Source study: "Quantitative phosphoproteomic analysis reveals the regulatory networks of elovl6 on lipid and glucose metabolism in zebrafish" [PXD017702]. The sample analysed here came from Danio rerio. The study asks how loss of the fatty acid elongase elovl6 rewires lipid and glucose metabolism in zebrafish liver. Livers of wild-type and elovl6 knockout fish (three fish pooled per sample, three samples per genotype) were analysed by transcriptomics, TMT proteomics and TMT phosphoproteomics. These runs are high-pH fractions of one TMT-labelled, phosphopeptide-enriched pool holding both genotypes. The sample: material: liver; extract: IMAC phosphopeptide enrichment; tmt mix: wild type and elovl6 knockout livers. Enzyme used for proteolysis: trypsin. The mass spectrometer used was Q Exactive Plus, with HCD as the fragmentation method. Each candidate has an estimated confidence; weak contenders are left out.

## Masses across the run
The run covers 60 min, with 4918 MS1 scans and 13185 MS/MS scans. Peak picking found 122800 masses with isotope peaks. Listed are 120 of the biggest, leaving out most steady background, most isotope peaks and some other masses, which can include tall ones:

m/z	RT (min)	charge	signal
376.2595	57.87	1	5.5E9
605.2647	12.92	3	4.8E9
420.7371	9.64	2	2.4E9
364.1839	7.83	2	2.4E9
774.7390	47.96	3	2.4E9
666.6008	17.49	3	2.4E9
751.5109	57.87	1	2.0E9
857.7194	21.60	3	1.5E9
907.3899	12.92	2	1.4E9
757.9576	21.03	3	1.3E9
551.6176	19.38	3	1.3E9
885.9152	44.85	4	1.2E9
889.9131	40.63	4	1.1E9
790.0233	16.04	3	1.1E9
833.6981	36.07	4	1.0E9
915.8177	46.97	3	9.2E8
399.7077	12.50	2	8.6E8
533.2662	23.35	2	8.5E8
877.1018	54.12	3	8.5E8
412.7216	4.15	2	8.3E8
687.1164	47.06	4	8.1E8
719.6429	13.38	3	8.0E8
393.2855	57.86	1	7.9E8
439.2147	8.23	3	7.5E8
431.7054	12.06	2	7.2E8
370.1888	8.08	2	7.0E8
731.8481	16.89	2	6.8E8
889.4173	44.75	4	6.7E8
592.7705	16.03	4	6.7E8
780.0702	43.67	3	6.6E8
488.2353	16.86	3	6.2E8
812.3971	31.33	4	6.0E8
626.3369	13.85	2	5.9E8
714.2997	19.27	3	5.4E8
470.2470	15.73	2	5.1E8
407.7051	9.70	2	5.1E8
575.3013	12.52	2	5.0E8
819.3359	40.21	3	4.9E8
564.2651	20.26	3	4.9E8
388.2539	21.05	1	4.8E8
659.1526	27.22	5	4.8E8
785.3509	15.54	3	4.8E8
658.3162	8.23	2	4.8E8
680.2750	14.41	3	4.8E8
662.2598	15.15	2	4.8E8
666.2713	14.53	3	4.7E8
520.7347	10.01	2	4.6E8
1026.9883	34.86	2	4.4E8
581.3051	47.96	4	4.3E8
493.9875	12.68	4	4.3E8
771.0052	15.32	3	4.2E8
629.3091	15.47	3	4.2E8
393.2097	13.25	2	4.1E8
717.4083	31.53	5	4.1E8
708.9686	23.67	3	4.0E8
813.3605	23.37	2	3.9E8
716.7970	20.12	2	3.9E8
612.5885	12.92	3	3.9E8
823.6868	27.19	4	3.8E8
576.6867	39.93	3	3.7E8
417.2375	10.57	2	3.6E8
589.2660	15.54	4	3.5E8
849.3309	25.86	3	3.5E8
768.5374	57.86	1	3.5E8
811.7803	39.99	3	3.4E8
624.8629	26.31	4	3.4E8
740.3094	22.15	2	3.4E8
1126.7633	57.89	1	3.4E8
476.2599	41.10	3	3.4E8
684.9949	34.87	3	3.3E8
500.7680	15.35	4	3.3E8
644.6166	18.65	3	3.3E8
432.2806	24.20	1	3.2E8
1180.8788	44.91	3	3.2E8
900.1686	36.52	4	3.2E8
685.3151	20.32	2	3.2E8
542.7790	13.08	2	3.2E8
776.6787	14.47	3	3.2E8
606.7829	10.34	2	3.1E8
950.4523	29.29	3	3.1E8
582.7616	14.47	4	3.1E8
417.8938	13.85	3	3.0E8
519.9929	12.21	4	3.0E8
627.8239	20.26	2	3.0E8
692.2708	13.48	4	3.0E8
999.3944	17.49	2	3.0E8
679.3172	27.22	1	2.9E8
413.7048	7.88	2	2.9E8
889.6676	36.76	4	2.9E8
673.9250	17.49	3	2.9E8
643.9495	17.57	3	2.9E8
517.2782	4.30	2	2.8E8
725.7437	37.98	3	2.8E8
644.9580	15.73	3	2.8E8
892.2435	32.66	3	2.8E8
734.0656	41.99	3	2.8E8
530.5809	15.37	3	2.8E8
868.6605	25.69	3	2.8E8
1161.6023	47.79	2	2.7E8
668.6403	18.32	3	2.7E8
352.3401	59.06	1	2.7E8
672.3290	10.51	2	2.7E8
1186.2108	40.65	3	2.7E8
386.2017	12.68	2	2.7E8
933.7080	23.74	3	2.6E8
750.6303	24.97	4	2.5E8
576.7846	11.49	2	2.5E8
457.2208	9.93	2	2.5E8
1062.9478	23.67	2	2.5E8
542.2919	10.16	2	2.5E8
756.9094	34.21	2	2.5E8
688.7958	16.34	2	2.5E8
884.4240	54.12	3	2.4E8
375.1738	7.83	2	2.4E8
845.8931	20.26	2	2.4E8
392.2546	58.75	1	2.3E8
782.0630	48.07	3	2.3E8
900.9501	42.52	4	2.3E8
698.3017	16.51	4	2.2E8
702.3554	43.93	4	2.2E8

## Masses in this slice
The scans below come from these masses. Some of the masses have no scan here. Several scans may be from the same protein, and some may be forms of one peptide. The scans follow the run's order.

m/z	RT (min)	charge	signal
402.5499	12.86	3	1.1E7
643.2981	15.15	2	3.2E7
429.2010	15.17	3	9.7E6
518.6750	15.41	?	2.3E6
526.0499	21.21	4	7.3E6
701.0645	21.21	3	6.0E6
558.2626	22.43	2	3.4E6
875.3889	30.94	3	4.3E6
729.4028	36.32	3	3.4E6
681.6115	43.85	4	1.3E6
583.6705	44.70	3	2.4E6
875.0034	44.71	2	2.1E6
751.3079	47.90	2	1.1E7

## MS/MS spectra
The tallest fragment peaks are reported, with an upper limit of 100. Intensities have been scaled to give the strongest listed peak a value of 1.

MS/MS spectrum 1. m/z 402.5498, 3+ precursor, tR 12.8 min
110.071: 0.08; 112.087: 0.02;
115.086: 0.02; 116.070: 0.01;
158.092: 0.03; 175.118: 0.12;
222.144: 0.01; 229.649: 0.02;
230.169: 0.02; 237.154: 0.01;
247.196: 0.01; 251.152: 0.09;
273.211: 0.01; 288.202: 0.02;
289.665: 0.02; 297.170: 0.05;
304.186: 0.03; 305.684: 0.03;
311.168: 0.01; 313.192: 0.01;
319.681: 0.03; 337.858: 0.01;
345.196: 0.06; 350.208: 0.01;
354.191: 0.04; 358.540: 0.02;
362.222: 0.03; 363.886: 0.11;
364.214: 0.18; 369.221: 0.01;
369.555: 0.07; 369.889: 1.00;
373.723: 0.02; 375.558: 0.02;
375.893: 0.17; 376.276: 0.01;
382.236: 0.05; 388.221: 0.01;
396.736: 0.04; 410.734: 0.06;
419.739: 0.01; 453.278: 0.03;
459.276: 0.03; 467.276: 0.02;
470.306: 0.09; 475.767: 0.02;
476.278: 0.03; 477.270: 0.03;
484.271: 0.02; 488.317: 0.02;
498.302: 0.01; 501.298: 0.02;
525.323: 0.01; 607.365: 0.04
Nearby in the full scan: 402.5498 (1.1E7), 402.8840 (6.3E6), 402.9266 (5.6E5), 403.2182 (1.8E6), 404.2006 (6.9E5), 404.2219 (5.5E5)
Rank 1: (+229.16)-DRHS(+79.97)LIR (0.85) / something else (0.15)
From: Solute carrier family 12 member 4 (slc12a4, F1QBW2)
Annotation:
175.118	y1 +R
288.202	y2 +I
345.196	b1 +(+229.16)-D
501.298	b2 +R
251.152	b2^2+
319.681	b3^2+ +H
158.092	y1-17
470.306	y4-98
607.365	y5-98
304.186	y5-98^2+
382.236	y6-98^2+
484.271	b2-17
311.168	b3-17^2+
354.191	b4-98^2+
410.734	b5-98^2+
467.276	b6-98^2+
369.889	precursor-98^3+
110.071	immonium H
112.087	immonium R-17
230.169	whole tag

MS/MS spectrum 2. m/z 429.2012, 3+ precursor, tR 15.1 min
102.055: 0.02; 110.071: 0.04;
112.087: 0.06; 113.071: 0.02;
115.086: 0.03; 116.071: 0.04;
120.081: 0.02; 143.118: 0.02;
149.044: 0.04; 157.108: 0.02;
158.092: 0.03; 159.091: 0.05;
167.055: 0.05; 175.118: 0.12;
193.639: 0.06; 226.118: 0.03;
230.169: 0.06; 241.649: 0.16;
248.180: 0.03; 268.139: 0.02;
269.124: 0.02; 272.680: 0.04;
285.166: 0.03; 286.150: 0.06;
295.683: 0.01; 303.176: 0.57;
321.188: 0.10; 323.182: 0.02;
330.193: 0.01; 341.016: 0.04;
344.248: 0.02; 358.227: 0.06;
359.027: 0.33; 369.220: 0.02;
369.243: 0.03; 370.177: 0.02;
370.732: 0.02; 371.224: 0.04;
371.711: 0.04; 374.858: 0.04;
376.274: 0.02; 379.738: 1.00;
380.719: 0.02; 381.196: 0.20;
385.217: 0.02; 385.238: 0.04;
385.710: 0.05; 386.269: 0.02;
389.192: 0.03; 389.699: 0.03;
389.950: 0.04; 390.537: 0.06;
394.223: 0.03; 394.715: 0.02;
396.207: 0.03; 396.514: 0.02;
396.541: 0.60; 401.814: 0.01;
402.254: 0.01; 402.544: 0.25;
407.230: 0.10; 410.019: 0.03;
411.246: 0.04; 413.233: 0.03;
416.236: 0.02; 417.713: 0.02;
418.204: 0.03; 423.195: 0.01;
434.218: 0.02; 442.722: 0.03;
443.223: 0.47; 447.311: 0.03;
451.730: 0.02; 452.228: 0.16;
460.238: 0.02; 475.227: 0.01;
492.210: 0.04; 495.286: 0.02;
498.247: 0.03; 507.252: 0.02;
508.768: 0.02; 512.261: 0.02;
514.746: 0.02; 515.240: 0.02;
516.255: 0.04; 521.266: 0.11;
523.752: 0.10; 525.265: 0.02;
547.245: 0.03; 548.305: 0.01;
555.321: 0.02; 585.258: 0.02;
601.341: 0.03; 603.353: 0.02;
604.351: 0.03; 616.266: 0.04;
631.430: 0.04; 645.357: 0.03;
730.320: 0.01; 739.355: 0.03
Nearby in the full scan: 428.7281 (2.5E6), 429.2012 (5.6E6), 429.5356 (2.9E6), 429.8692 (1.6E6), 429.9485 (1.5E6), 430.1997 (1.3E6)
Rank 1: (+229.16)-RWS(+79.97)EDQR (0.99)
From: ETS domain-containing transcription factor ERF isoform X1 (erf, B7ZVP1)
Annotation:
175.118	y1 +R
303.176	y2 +Q
418.204	y3 +D
547.245	y4 +E
386.269	b1 +(+229.16)-R
193.639	b1^2+
370.177	b3^2+ +WS(+79.97)
492.210	b5^2+ +ED
157.108	y1-18
158.092	y1-17
285.166	y2-18
286.150	y2-17
616.266	y5-98
555.321	b2-17
321.188	b3-98^2+
385.710	b4-98^2+
443.223	b5-98^2+
507.252	b6-98^2+
396.541	precursor-98^3+
423.195	precursor-18^3+
102.055	immonium E
112.087	immonium R-17
159.091	immonium W
230.169	whole tag

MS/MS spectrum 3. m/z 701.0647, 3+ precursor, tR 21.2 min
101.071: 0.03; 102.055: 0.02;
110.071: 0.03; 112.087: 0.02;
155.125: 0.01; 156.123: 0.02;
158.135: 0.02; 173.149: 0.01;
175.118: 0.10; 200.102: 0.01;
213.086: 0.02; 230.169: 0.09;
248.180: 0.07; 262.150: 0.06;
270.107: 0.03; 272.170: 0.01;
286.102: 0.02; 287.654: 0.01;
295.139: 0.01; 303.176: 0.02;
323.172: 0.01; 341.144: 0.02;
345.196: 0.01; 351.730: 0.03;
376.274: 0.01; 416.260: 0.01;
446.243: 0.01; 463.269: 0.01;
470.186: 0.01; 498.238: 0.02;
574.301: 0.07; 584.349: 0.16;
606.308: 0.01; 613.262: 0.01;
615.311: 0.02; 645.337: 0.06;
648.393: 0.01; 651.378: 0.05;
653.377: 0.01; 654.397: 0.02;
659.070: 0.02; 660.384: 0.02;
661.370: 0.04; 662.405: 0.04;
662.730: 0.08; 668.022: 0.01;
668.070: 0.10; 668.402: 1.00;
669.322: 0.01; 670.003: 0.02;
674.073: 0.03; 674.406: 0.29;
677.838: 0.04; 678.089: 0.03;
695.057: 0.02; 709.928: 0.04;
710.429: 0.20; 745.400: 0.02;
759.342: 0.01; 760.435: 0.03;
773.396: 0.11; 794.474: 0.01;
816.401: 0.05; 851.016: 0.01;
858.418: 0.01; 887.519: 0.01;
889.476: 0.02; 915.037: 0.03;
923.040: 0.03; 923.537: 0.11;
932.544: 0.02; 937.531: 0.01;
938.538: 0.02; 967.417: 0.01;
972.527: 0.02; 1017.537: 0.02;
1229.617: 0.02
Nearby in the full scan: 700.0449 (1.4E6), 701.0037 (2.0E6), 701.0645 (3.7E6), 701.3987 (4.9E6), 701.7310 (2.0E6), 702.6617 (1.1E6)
Rank 1: (+229.16)-K(+229.16)DYQK(+229.16)S(+79.97)PALQR (0.99)
From: Macrophage-capping protein (scinlb, A5PMZ3)
Annotation:
175.118	y1 +R
303.176	y2 +Q
416.260	y3 +L
584.349	y5 +PA
351.730	b2^2+ +(+229.16)-K(+229.16)D
653.377	y6-98
651.378	y9-98^2+
710.429	b6-98^2+
794.474	b8-98^2+
851.016	b9-98^2+
915.037	b10-98^2+
668.402	precursor-98^3+
695.057	precursor-18^3+
101.071	immonium Q
112.087	immonium R-17
230.169	whole tag

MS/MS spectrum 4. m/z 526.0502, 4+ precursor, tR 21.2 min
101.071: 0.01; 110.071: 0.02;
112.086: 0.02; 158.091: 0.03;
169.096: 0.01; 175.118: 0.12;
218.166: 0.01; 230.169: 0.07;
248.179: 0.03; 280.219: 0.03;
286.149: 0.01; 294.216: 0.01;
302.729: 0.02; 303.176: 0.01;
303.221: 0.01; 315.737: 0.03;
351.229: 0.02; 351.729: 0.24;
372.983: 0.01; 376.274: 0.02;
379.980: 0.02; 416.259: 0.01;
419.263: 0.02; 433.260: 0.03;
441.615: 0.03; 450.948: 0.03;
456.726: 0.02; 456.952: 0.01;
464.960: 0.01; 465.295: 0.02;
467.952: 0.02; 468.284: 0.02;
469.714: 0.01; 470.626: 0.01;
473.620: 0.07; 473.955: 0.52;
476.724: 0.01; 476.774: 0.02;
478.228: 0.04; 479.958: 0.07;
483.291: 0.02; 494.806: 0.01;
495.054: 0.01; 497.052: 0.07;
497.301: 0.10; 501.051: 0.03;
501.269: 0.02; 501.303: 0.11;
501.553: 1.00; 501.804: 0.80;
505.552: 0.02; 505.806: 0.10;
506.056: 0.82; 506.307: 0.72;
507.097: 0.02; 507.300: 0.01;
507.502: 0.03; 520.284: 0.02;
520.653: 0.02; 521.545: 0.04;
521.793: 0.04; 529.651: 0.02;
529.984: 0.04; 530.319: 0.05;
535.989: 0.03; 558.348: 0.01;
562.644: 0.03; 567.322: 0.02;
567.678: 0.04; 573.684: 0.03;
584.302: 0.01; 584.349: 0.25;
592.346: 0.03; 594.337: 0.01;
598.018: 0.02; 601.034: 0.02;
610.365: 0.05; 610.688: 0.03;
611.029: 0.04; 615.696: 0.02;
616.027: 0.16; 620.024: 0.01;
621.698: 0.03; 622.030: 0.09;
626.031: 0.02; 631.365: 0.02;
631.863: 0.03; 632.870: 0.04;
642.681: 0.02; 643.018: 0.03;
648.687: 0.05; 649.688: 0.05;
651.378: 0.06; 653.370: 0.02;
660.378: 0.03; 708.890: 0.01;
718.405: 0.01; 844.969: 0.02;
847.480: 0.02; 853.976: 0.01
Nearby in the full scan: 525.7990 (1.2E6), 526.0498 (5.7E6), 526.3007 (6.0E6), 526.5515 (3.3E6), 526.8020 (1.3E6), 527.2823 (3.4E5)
The same neutral mass as scan 3, at another charge and at about the same time. Shared peaks include that scan's b2^2+, y1, y2, y3 and y5.
Rank 1: (+229.16)-K(+229.16)DYQK(+229.16)S(+79.97)PALQR (0.99)
From: Macrophage-capping protein (scinlb, A5PMZ3)
Annotation:
175.118	y1 +R
303.176	y2 +Q
416.259	y3 +L
584.349	y5 +PA
294.216	b1^2+ +(+229.16)-K(+229.16)
351.729	b2^2+ +D
433.260	b3^2+ +Y
450.948	b5^3+ +QK(+229.16)
562.644	b8^3+ +S(+79.97)PA
643.018	b10^3+ +LQ
158.091	y1-17
286.149	y2-17
567.322	y5-17
653.370	y6-98
651.378	y9-98^2+
708.890	y10-98^2+
501.553	precursor-98^4+
521.545	precursor-18^4+
521.793	precursor-17^4+
101.071	immonium Q
112.086	immonium R-17
230.169	whole tag
501.804	precursor-98^4+ isotope

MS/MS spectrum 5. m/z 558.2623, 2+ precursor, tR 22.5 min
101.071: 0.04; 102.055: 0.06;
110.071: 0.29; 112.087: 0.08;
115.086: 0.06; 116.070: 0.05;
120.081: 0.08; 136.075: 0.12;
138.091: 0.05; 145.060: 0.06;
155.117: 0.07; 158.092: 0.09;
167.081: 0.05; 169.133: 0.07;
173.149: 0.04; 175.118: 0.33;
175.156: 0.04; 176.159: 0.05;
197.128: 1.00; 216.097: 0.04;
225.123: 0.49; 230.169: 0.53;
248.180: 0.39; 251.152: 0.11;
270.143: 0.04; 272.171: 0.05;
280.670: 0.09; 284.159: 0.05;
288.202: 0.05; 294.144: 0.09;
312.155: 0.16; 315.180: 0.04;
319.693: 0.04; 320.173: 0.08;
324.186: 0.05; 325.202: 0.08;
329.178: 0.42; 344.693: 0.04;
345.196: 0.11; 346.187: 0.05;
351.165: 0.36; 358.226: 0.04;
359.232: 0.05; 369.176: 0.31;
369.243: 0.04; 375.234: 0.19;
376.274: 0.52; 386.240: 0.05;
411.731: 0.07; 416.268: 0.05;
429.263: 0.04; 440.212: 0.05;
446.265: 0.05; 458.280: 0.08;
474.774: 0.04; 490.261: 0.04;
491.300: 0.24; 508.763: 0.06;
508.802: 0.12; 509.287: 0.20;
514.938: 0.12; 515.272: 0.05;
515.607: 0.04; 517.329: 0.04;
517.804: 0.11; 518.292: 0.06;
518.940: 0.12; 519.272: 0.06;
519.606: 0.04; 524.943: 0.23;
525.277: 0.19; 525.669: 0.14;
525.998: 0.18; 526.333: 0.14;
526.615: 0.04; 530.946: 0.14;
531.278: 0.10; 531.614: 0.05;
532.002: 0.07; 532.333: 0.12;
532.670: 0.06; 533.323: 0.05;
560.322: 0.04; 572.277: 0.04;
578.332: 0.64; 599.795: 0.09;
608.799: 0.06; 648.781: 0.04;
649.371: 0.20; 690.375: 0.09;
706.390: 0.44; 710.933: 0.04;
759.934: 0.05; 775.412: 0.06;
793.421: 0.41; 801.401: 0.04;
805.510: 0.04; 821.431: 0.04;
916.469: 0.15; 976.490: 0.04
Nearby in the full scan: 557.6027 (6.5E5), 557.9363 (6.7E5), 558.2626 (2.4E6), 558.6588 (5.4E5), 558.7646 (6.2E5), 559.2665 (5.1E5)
Rank 1: (+42.01)-S(+79.97)LSGASDK(+229.16) (0.98)
From: Pyrroline-5-carboxylate reductase 3 (pycr3, Q5SPD7)
Annotation:
376.274	y1 +K(+229.16)
491.300	y2 +D
578.332	y3 +S
649.371	y4 +A
706.390	y5 +G
793.421	y6 +S
560.322	y3-18
344.693	y5-18^2+
775.412	y6-18
225.123	b2-98
312.155	b3-98
369.176	b4-98
440.212	b5-98
216.097	internal-SGA
329.178	internal-LSGA
230.169	whole tag

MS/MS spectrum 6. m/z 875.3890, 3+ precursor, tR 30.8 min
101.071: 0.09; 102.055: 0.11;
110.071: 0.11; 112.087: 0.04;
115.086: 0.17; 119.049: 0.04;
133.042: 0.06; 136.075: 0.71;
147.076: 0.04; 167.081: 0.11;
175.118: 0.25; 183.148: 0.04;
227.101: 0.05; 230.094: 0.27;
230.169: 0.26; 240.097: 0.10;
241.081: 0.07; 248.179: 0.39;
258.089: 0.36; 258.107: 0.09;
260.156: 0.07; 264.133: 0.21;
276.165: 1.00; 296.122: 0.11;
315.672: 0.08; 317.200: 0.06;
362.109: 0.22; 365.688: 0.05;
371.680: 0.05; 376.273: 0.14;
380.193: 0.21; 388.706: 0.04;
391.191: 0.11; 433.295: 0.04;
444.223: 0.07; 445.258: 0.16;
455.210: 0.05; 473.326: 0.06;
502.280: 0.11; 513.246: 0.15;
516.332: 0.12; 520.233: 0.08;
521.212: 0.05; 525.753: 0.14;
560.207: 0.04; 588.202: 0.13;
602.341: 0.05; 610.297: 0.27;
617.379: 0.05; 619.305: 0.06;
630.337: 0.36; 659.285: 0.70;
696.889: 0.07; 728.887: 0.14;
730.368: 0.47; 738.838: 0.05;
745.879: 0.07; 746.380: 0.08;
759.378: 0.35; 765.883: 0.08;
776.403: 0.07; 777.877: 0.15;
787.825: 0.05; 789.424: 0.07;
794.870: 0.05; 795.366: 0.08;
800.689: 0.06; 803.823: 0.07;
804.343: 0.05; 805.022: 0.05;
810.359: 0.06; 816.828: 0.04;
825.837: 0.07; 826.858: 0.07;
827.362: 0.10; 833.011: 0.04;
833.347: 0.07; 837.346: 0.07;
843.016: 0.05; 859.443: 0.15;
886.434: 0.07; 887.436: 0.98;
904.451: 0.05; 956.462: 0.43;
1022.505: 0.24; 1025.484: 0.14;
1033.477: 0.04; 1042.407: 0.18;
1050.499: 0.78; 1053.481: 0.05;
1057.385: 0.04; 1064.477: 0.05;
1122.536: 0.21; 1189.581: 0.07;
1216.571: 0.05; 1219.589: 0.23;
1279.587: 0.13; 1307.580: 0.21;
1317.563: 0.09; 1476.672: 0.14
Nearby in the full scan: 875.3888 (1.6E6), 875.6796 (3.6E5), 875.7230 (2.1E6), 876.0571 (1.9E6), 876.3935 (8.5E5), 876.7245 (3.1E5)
Rank 1: (+229.16)-SQGQEQYPC(+57.02)PPS(+79.97)PEPIEDTR (0.99)
From: Hypermethylated in cancer 1 protein (hic1, A0AB13A9Y4)
Annotation:
175.118	y1 +R
276.165	y2 +T
391.191	y3 +D
520.233	y4 +E
730.368	y6 +PI
365.688	y6^2+
956.462	y8 +PE
1317.563	y11 +PPS(+79.97)
659.285	y11^2+
787.825	y13^2+ +PC(+57.02)
317.200	b1 +(+229.16)-S
445.258	b2 +Q
502.280	b3 +G
630.337	b4 +Q
759.378	b5 +E
887.436	b6 +Q
1050.499	b7 +Y
1307.580	b9 +PC(+57.02)
1025.484	y9-98
513.246	y9-98^2+
1122.536	y10-98
1219.589	y11-98
610.297	y11-98^2+
1476.672	y13-98
738.838	y13-98^2+
1033.477	b7-17
602.341	a4
859.443	a6
1022.505	a7
1279.587	a9
227.101	internal-PE
230.094	internal-PC(+57.02)-28
240.097	internal-QE-18
258.089	internal-PC(+57.02)
258.107	internal-QE
362.109	internal-PPS(+79.97)
455.210	internal-PIED
588.202	internal-PPS(+79.97)PE
101.071	immonium Q
102.055	immonium E
112.087	immonium R-17
133.042	immonium C(cam)
136.075	immonium Y
230.169	whole tag

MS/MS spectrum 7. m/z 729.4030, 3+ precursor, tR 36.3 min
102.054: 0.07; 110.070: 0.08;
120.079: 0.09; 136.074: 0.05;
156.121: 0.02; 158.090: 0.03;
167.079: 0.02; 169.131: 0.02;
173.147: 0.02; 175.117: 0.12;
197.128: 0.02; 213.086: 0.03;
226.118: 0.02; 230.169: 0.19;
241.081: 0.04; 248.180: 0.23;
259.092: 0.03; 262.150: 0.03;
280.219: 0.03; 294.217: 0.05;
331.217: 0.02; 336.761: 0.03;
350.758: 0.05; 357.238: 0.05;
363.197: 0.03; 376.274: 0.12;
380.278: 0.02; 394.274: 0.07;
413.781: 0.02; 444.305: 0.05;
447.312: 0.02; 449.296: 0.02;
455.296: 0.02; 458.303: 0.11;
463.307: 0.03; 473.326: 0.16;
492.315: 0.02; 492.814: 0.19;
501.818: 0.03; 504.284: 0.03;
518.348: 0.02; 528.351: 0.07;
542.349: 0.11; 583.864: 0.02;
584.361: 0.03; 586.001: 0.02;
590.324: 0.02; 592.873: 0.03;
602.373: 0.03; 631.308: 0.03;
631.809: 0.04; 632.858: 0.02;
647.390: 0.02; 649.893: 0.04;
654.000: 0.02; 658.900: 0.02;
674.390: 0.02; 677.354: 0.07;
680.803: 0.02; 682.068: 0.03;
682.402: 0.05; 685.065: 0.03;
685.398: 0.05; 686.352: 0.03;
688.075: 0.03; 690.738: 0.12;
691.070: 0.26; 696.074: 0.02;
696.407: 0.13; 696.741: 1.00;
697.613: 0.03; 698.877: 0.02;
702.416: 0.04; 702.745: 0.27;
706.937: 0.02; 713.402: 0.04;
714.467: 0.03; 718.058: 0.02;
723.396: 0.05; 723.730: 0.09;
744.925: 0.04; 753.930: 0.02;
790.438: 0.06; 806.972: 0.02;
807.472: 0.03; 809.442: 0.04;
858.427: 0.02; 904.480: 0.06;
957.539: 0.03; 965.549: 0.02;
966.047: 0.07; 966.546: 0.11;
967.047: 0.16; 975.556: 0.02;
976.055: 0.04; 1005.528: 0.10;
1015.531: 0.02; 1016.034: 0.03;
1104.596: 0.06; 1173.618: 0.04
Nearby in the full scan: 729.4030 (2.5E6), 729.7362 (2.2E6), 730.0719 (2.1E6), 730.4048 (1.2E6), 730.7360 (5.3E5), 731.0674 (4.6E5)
Rank 1: (+229.16)-K(+229.16)LSQS(+79.97)VTNLSNLTSR (0.99)
From: Protein Shroom4 isoform X1 (shroom4, F1Q6C1)
Annotation:
175.117	y1 +R
262.150	y2 +S
363.197	y3 +T
590.324	y5 +NL
677.354	y6 +S
790.438	y7 +L
904.480	y8 +N
1005.528	y9 +T
1104.596	y10 +V
294.217	b1^2+ +(+229.16)-K(+229.16)
350.758	b2^2+ +L
394.274	b3^2+ +S
458.303	b4^2+ +Q
698.877	b8^2+
158.090	y1-17
1173.618	y11-98
449.296	b4-18^2+
492.814	b5-98^2+
542.349	b6-98^2+
592.873	b7-98^2+
632.858	b7-18^2+
649.893	b8-98^2+
806.972	b11-98^2+
696.741	precursor-98^3+
723.396	precursor-18^3+
723.730	precursor-17^3+
230.169	whole tag
807.472	b11-98^2+ isotope

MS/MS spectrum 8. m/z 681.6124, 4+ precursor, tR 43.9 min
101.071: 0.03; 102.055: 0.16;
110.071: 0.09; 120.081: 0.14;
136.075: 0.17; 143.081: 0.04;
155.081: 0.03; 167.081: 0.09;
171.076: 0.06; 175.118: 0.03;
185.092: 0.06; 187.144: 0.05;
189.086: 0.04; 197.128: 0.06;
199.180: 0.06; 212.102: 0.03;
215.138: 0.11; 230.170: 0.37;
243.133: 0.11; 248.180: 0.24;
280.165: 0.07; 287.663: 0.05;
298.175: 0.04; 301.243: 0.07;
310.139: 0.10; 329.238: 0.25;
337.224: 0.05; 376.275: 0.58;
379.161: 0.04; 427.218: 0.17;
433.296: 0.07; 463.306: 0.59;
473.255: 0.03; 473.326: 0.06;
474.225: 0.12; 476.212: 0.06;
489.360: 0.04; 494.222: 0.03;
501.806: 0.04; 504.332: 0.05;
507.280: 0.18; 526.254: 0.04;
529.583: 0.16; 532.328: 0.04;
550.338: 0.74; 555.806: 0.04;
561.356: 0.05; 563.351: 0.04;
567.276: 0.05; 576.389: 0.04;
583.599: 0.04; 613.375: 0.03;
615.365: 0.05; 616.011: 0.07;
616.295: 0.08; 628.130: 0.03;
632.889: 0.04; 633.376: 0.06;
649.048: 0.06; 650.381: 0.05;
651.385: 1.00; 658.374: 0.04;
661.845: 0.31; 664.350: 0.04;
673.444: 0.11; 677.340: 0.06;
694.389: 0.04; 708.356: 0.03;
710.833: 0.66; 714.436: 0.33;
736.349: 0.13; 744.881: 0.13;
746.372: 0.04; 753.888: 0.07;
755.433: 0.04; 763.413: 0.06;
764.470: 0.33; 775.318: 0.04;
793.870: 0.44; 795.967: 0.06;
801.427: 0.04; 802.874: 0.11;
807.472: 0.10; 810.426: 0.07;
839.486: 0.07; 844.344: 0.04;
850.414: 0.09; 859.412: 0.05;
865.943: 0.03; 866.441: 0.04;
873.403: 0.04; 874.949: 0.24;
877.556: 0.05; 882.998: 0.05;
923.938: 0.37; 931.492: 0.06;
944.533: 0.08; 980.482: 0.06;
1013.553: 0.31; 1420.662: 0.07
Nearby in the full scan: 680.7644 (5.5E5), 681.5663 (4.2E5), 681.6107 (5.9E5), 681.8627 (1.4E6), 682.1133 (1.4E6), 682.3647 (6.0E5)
Rank 1: (+229.16)-VPHMLHS(+79.97)PPDPSLEIITSSK(+229.16) (0.99)
From: Chromodomain-helicase-DNA-binding protein 7 (chd7, F1QGL1)
Annotation:
376.275	y1 +K(+229.16)
463.306	y2 +S
550.338	y3 +S
651.385	y4 +T
764.470	y5 +I
877.556	y6 +I
329.238	b1 +(+229.16)-V
563.351	b3 +PH
694.389	b4 +M
807.472	b5 +L
944.533	b6 +H
1420.662	b10
710.833	b10^2+
474.225	b10^3+
802.874	b12^2+ +PS
859.412	b13^2+ +L
923.938	b14^2+ +E
616.295	b14^3+
980.482	b15^2+ +I
532.328	y3-18
633.376	y4-18
1013.553	b7-98
507.280	b7-98^2+
555.806	b8-98^2+
661.845	b10-98^2+
753.888	b12-98^2+
793.870	b12-18^2+
810.426	b13-98^2+
850.414	b13-18^2+
874.949	b14-98^2+
931.492	b15-98^2+
301.243	a1
167.081	internal-PS-18
171.076	internal-TS-18
185.092	internal-PS
187.144	internal-IT-28
189.086	internal-TS
197.128	internal-IT-18
215.138	internal-IT
243.133	internal-LE
280.165	internal-PSL-18
298.175	internal-PSL
310.139	internal-PPD
427.218	internal-PSLE
494.222	internal-PPDPS
102.055	immonium E
110.071	immonium H
230.170	whole tag

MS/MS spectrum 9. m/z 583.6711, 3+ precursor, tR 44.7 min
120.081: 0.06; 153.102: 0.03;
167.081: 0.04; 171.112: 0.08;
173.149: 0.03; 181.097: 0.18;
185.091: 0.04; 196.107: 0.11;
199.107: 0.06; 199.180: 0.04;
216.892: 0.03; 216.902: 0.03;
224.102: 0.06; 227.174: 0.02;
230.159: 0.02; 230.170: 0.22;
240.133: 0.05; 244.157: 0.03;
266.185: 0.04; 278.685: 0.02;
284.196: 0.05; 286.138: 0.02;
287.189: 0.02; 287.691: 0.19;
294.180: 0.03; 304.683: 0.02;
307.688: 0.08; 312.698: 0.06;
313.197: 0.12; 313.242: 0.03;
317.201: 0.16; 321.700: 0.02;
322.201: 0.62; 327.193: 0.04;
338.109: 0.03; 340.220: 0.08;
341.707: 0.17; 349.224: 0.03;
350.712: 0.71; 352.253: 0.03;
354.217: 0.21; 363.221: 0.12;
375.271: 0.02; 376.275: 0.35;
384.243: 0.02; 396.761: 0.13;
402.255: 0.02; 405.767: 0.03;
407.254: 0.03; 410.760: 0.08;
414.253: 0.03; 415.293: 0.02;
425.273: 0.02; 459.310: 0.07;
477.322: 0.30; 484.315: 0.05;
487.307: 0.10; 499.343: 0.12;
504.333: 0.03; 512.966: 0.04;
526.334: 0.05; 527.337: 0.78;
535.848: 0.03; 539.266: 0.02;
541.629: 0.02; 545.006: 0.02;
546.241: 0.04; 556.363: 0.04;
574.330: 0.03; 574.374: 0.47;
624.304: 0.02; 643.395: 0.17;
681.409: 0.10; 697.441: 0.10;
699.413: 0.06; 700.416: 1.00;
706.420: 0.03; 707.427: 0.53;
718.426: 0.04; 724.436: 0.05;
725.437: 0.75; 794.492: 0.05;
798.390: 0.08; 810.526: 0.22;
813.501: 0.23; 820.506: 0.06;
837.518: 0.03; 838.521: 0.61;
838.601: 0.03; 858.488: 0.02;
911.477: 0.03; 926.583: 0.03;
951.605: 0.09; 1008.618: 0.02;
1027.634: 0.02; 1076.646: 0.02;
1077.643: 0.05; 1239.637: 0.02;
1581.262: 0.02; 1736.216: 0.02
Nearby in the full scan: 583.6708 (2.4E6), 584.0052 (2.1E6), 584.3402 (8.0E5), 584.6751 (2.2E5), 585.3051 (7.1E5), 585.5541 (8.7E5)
Rank 1: (+229.16)-SPLPTIIGS(+79.97)PTK(+229.16) (0.99)
From: non-specific serine/threonine protein kinase (ulk2, X1WEA3)
Annotation:
376.275	y1 +K(+229.16)
477.322	y2 +T
574.374	y3 +P
287.691	y3^2+
798.390	y5 +GS(+79.97)
911.477	y6 +I
317.201	b1 +(+229.16)-S
414.253	b2 +P
527.337	b3 +L
725.437	b5 +PT
838.521	b6 +I
951.605	b7 +I
1008.618	b8 +G
459.310	y2-18
230.159	y2-18^2+
556.363	y3-18
278.685	y3-18^2+
643.395	y4-98
322.201	y4-98^2+
700.416	y5-98
350.712	y5-98^2+
813.501	y6-98
407.254	y6-98^2+
926.583	y7-98
1027.634	y8-98
707.427	b5-18
820.506	b6-18
1077.643	b9-98
499.343	a3
697.441	a5
810.526	a6
171.112	internal-IG
181.097	internal-PT-18
199.107	internal-PT
199.180	internal-II-28
227.174	internal-II
284.196	internal-IIG
338.109	internal-IGS(+79.97)
425.273	internal-LPTI
230.170	whole tag

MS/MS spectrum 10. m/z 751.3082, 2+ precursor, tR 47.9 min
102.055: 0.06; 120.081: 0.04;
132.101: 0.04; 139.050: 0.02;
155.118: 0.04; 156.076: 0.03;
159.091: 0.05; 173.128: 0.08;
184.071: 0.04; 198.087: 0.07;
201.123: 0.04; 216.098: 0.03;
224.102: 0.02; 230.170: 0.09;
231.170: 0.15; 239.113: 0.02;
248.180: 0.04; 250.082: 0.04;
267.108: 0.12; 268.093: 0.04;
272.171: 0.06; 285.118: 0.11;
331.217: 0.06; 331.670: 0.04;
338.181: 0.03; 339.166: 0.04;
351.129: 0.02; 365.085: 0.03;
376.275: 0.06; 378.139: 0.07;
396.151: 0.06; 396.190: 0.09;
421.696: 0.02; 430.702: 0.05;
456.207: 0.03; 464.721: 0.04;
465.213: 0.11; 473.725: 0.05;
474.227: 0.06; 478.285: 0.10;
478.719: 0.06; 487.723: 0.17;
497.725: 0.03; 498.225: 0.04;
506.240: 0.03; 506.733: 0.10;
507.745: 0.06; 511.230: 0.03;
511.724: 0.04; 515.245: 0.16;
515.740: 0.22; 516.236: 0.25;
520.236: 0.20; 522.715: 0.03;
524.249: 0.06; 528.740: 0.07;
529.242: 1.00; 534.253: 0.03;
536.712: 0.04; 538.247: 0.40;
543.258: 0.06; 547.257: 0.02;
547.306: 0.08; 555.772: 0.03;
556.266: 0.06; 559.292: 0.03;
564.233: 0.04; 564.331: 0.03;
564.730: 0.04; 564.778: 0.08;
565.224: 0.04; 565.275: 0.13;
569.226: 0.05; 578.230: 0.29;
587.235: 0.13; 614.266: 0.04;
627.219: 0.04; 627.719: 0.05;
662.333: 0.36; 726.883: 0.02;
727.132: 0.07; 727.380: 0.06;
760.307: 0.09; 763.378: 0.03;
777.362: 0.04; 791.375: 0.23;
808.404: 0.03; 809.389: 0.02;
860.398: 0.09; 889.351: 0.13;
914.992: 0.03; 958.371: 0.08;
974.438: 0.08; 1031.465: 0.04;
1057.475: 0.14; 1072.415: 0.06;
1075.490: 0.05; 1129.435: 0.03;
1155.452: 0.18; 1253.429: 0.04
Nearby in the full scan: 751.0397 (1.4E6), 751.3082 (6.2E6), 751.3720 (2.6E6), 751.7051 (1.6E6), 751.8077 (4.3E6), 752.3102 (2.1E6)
Rank 1: (+229.16)-TFS(+79.97)DES(+79.97)NTVI (0.99)
From: Phospholipid-transporting ATPase (atp11c, A0A8M9PUH0)
Annotation:
132.101	y1 +I
231.170	y2 +V
331.217	b1 +(+229.16)-T
478.285	b2 +F
760.307	b4 +S(+79.97)D
889.351	b5 +E
547.306	b3-98
662.333	b4-98
791.375	b5-98
958.371	b6-98
1072.415	b7-98
1253.429	b8-18
102.055	immonium E
120.081	immonium F
230.170	whole tag

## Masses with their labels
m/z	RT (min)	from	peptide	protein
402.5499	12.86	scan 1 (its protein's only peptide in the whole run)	(+229.16)-DRHS(+79.97)LIR	slc12a4 (rests on one peptide)
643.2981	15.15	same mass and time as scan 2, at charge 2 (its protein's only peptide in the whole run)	(+229.16)-RWS(+79.97)EDQR	erf (rests on one peptide)
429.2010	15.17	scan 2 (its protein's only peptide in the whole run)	(+229.16)-RWS(+79.97)EDQR	erf (rests on one peptide)
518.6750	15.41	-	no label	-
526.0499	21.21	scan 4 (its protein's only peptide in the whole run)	(+229.16)-K(+229.16)DYQK(+229.16)S(+79.97)PALQR	scinlb (rests on one peptide)
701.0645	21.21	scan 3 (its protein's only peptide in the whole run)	(+229.16)-K(+229.16)DYQK(+229.16)S(+79.97)PALQR	scinlb (rests on one peptide)
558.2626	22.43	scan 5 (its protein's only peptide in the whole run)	(+42.01)-S(+79.97)LSGASDK(+229.16)	pycr3 (rests on one peptide)
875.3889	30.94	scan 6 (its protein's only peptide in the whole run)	(+229.16)-SQGQEQYPC(+57.02)PPS(+79.97)PEPIEDTR	hic1 (rests on one peptide)
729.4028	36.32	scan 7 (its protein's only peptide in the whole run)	(+229.16)-K(+229.16)LSQS(+79.97)VTNLSNLTSR	shroom4 (rests on one peptide)
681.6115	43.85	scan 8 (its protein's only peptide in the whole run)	(+229.16)-VPHMLHS(+79.97)PPDPSLEIITSSK(+229.16)	chd7 (rests on one peptide)
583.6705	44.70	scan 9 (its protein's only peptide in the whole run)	(+229.16)-SPLPTIIGS(+79.97)PTK(+229.16)	ulk2 (rests on one peptide)
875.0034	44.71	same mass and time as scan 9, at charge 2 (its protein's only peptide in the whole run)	(+229.16)-SPLPTIIGS(+79.97)PTK(+229.16)	ulk2 (rests on one peptide)
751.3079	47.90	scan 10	(+229.16)-TFS(+79.97)DES(+79.97)NTVI	atp11c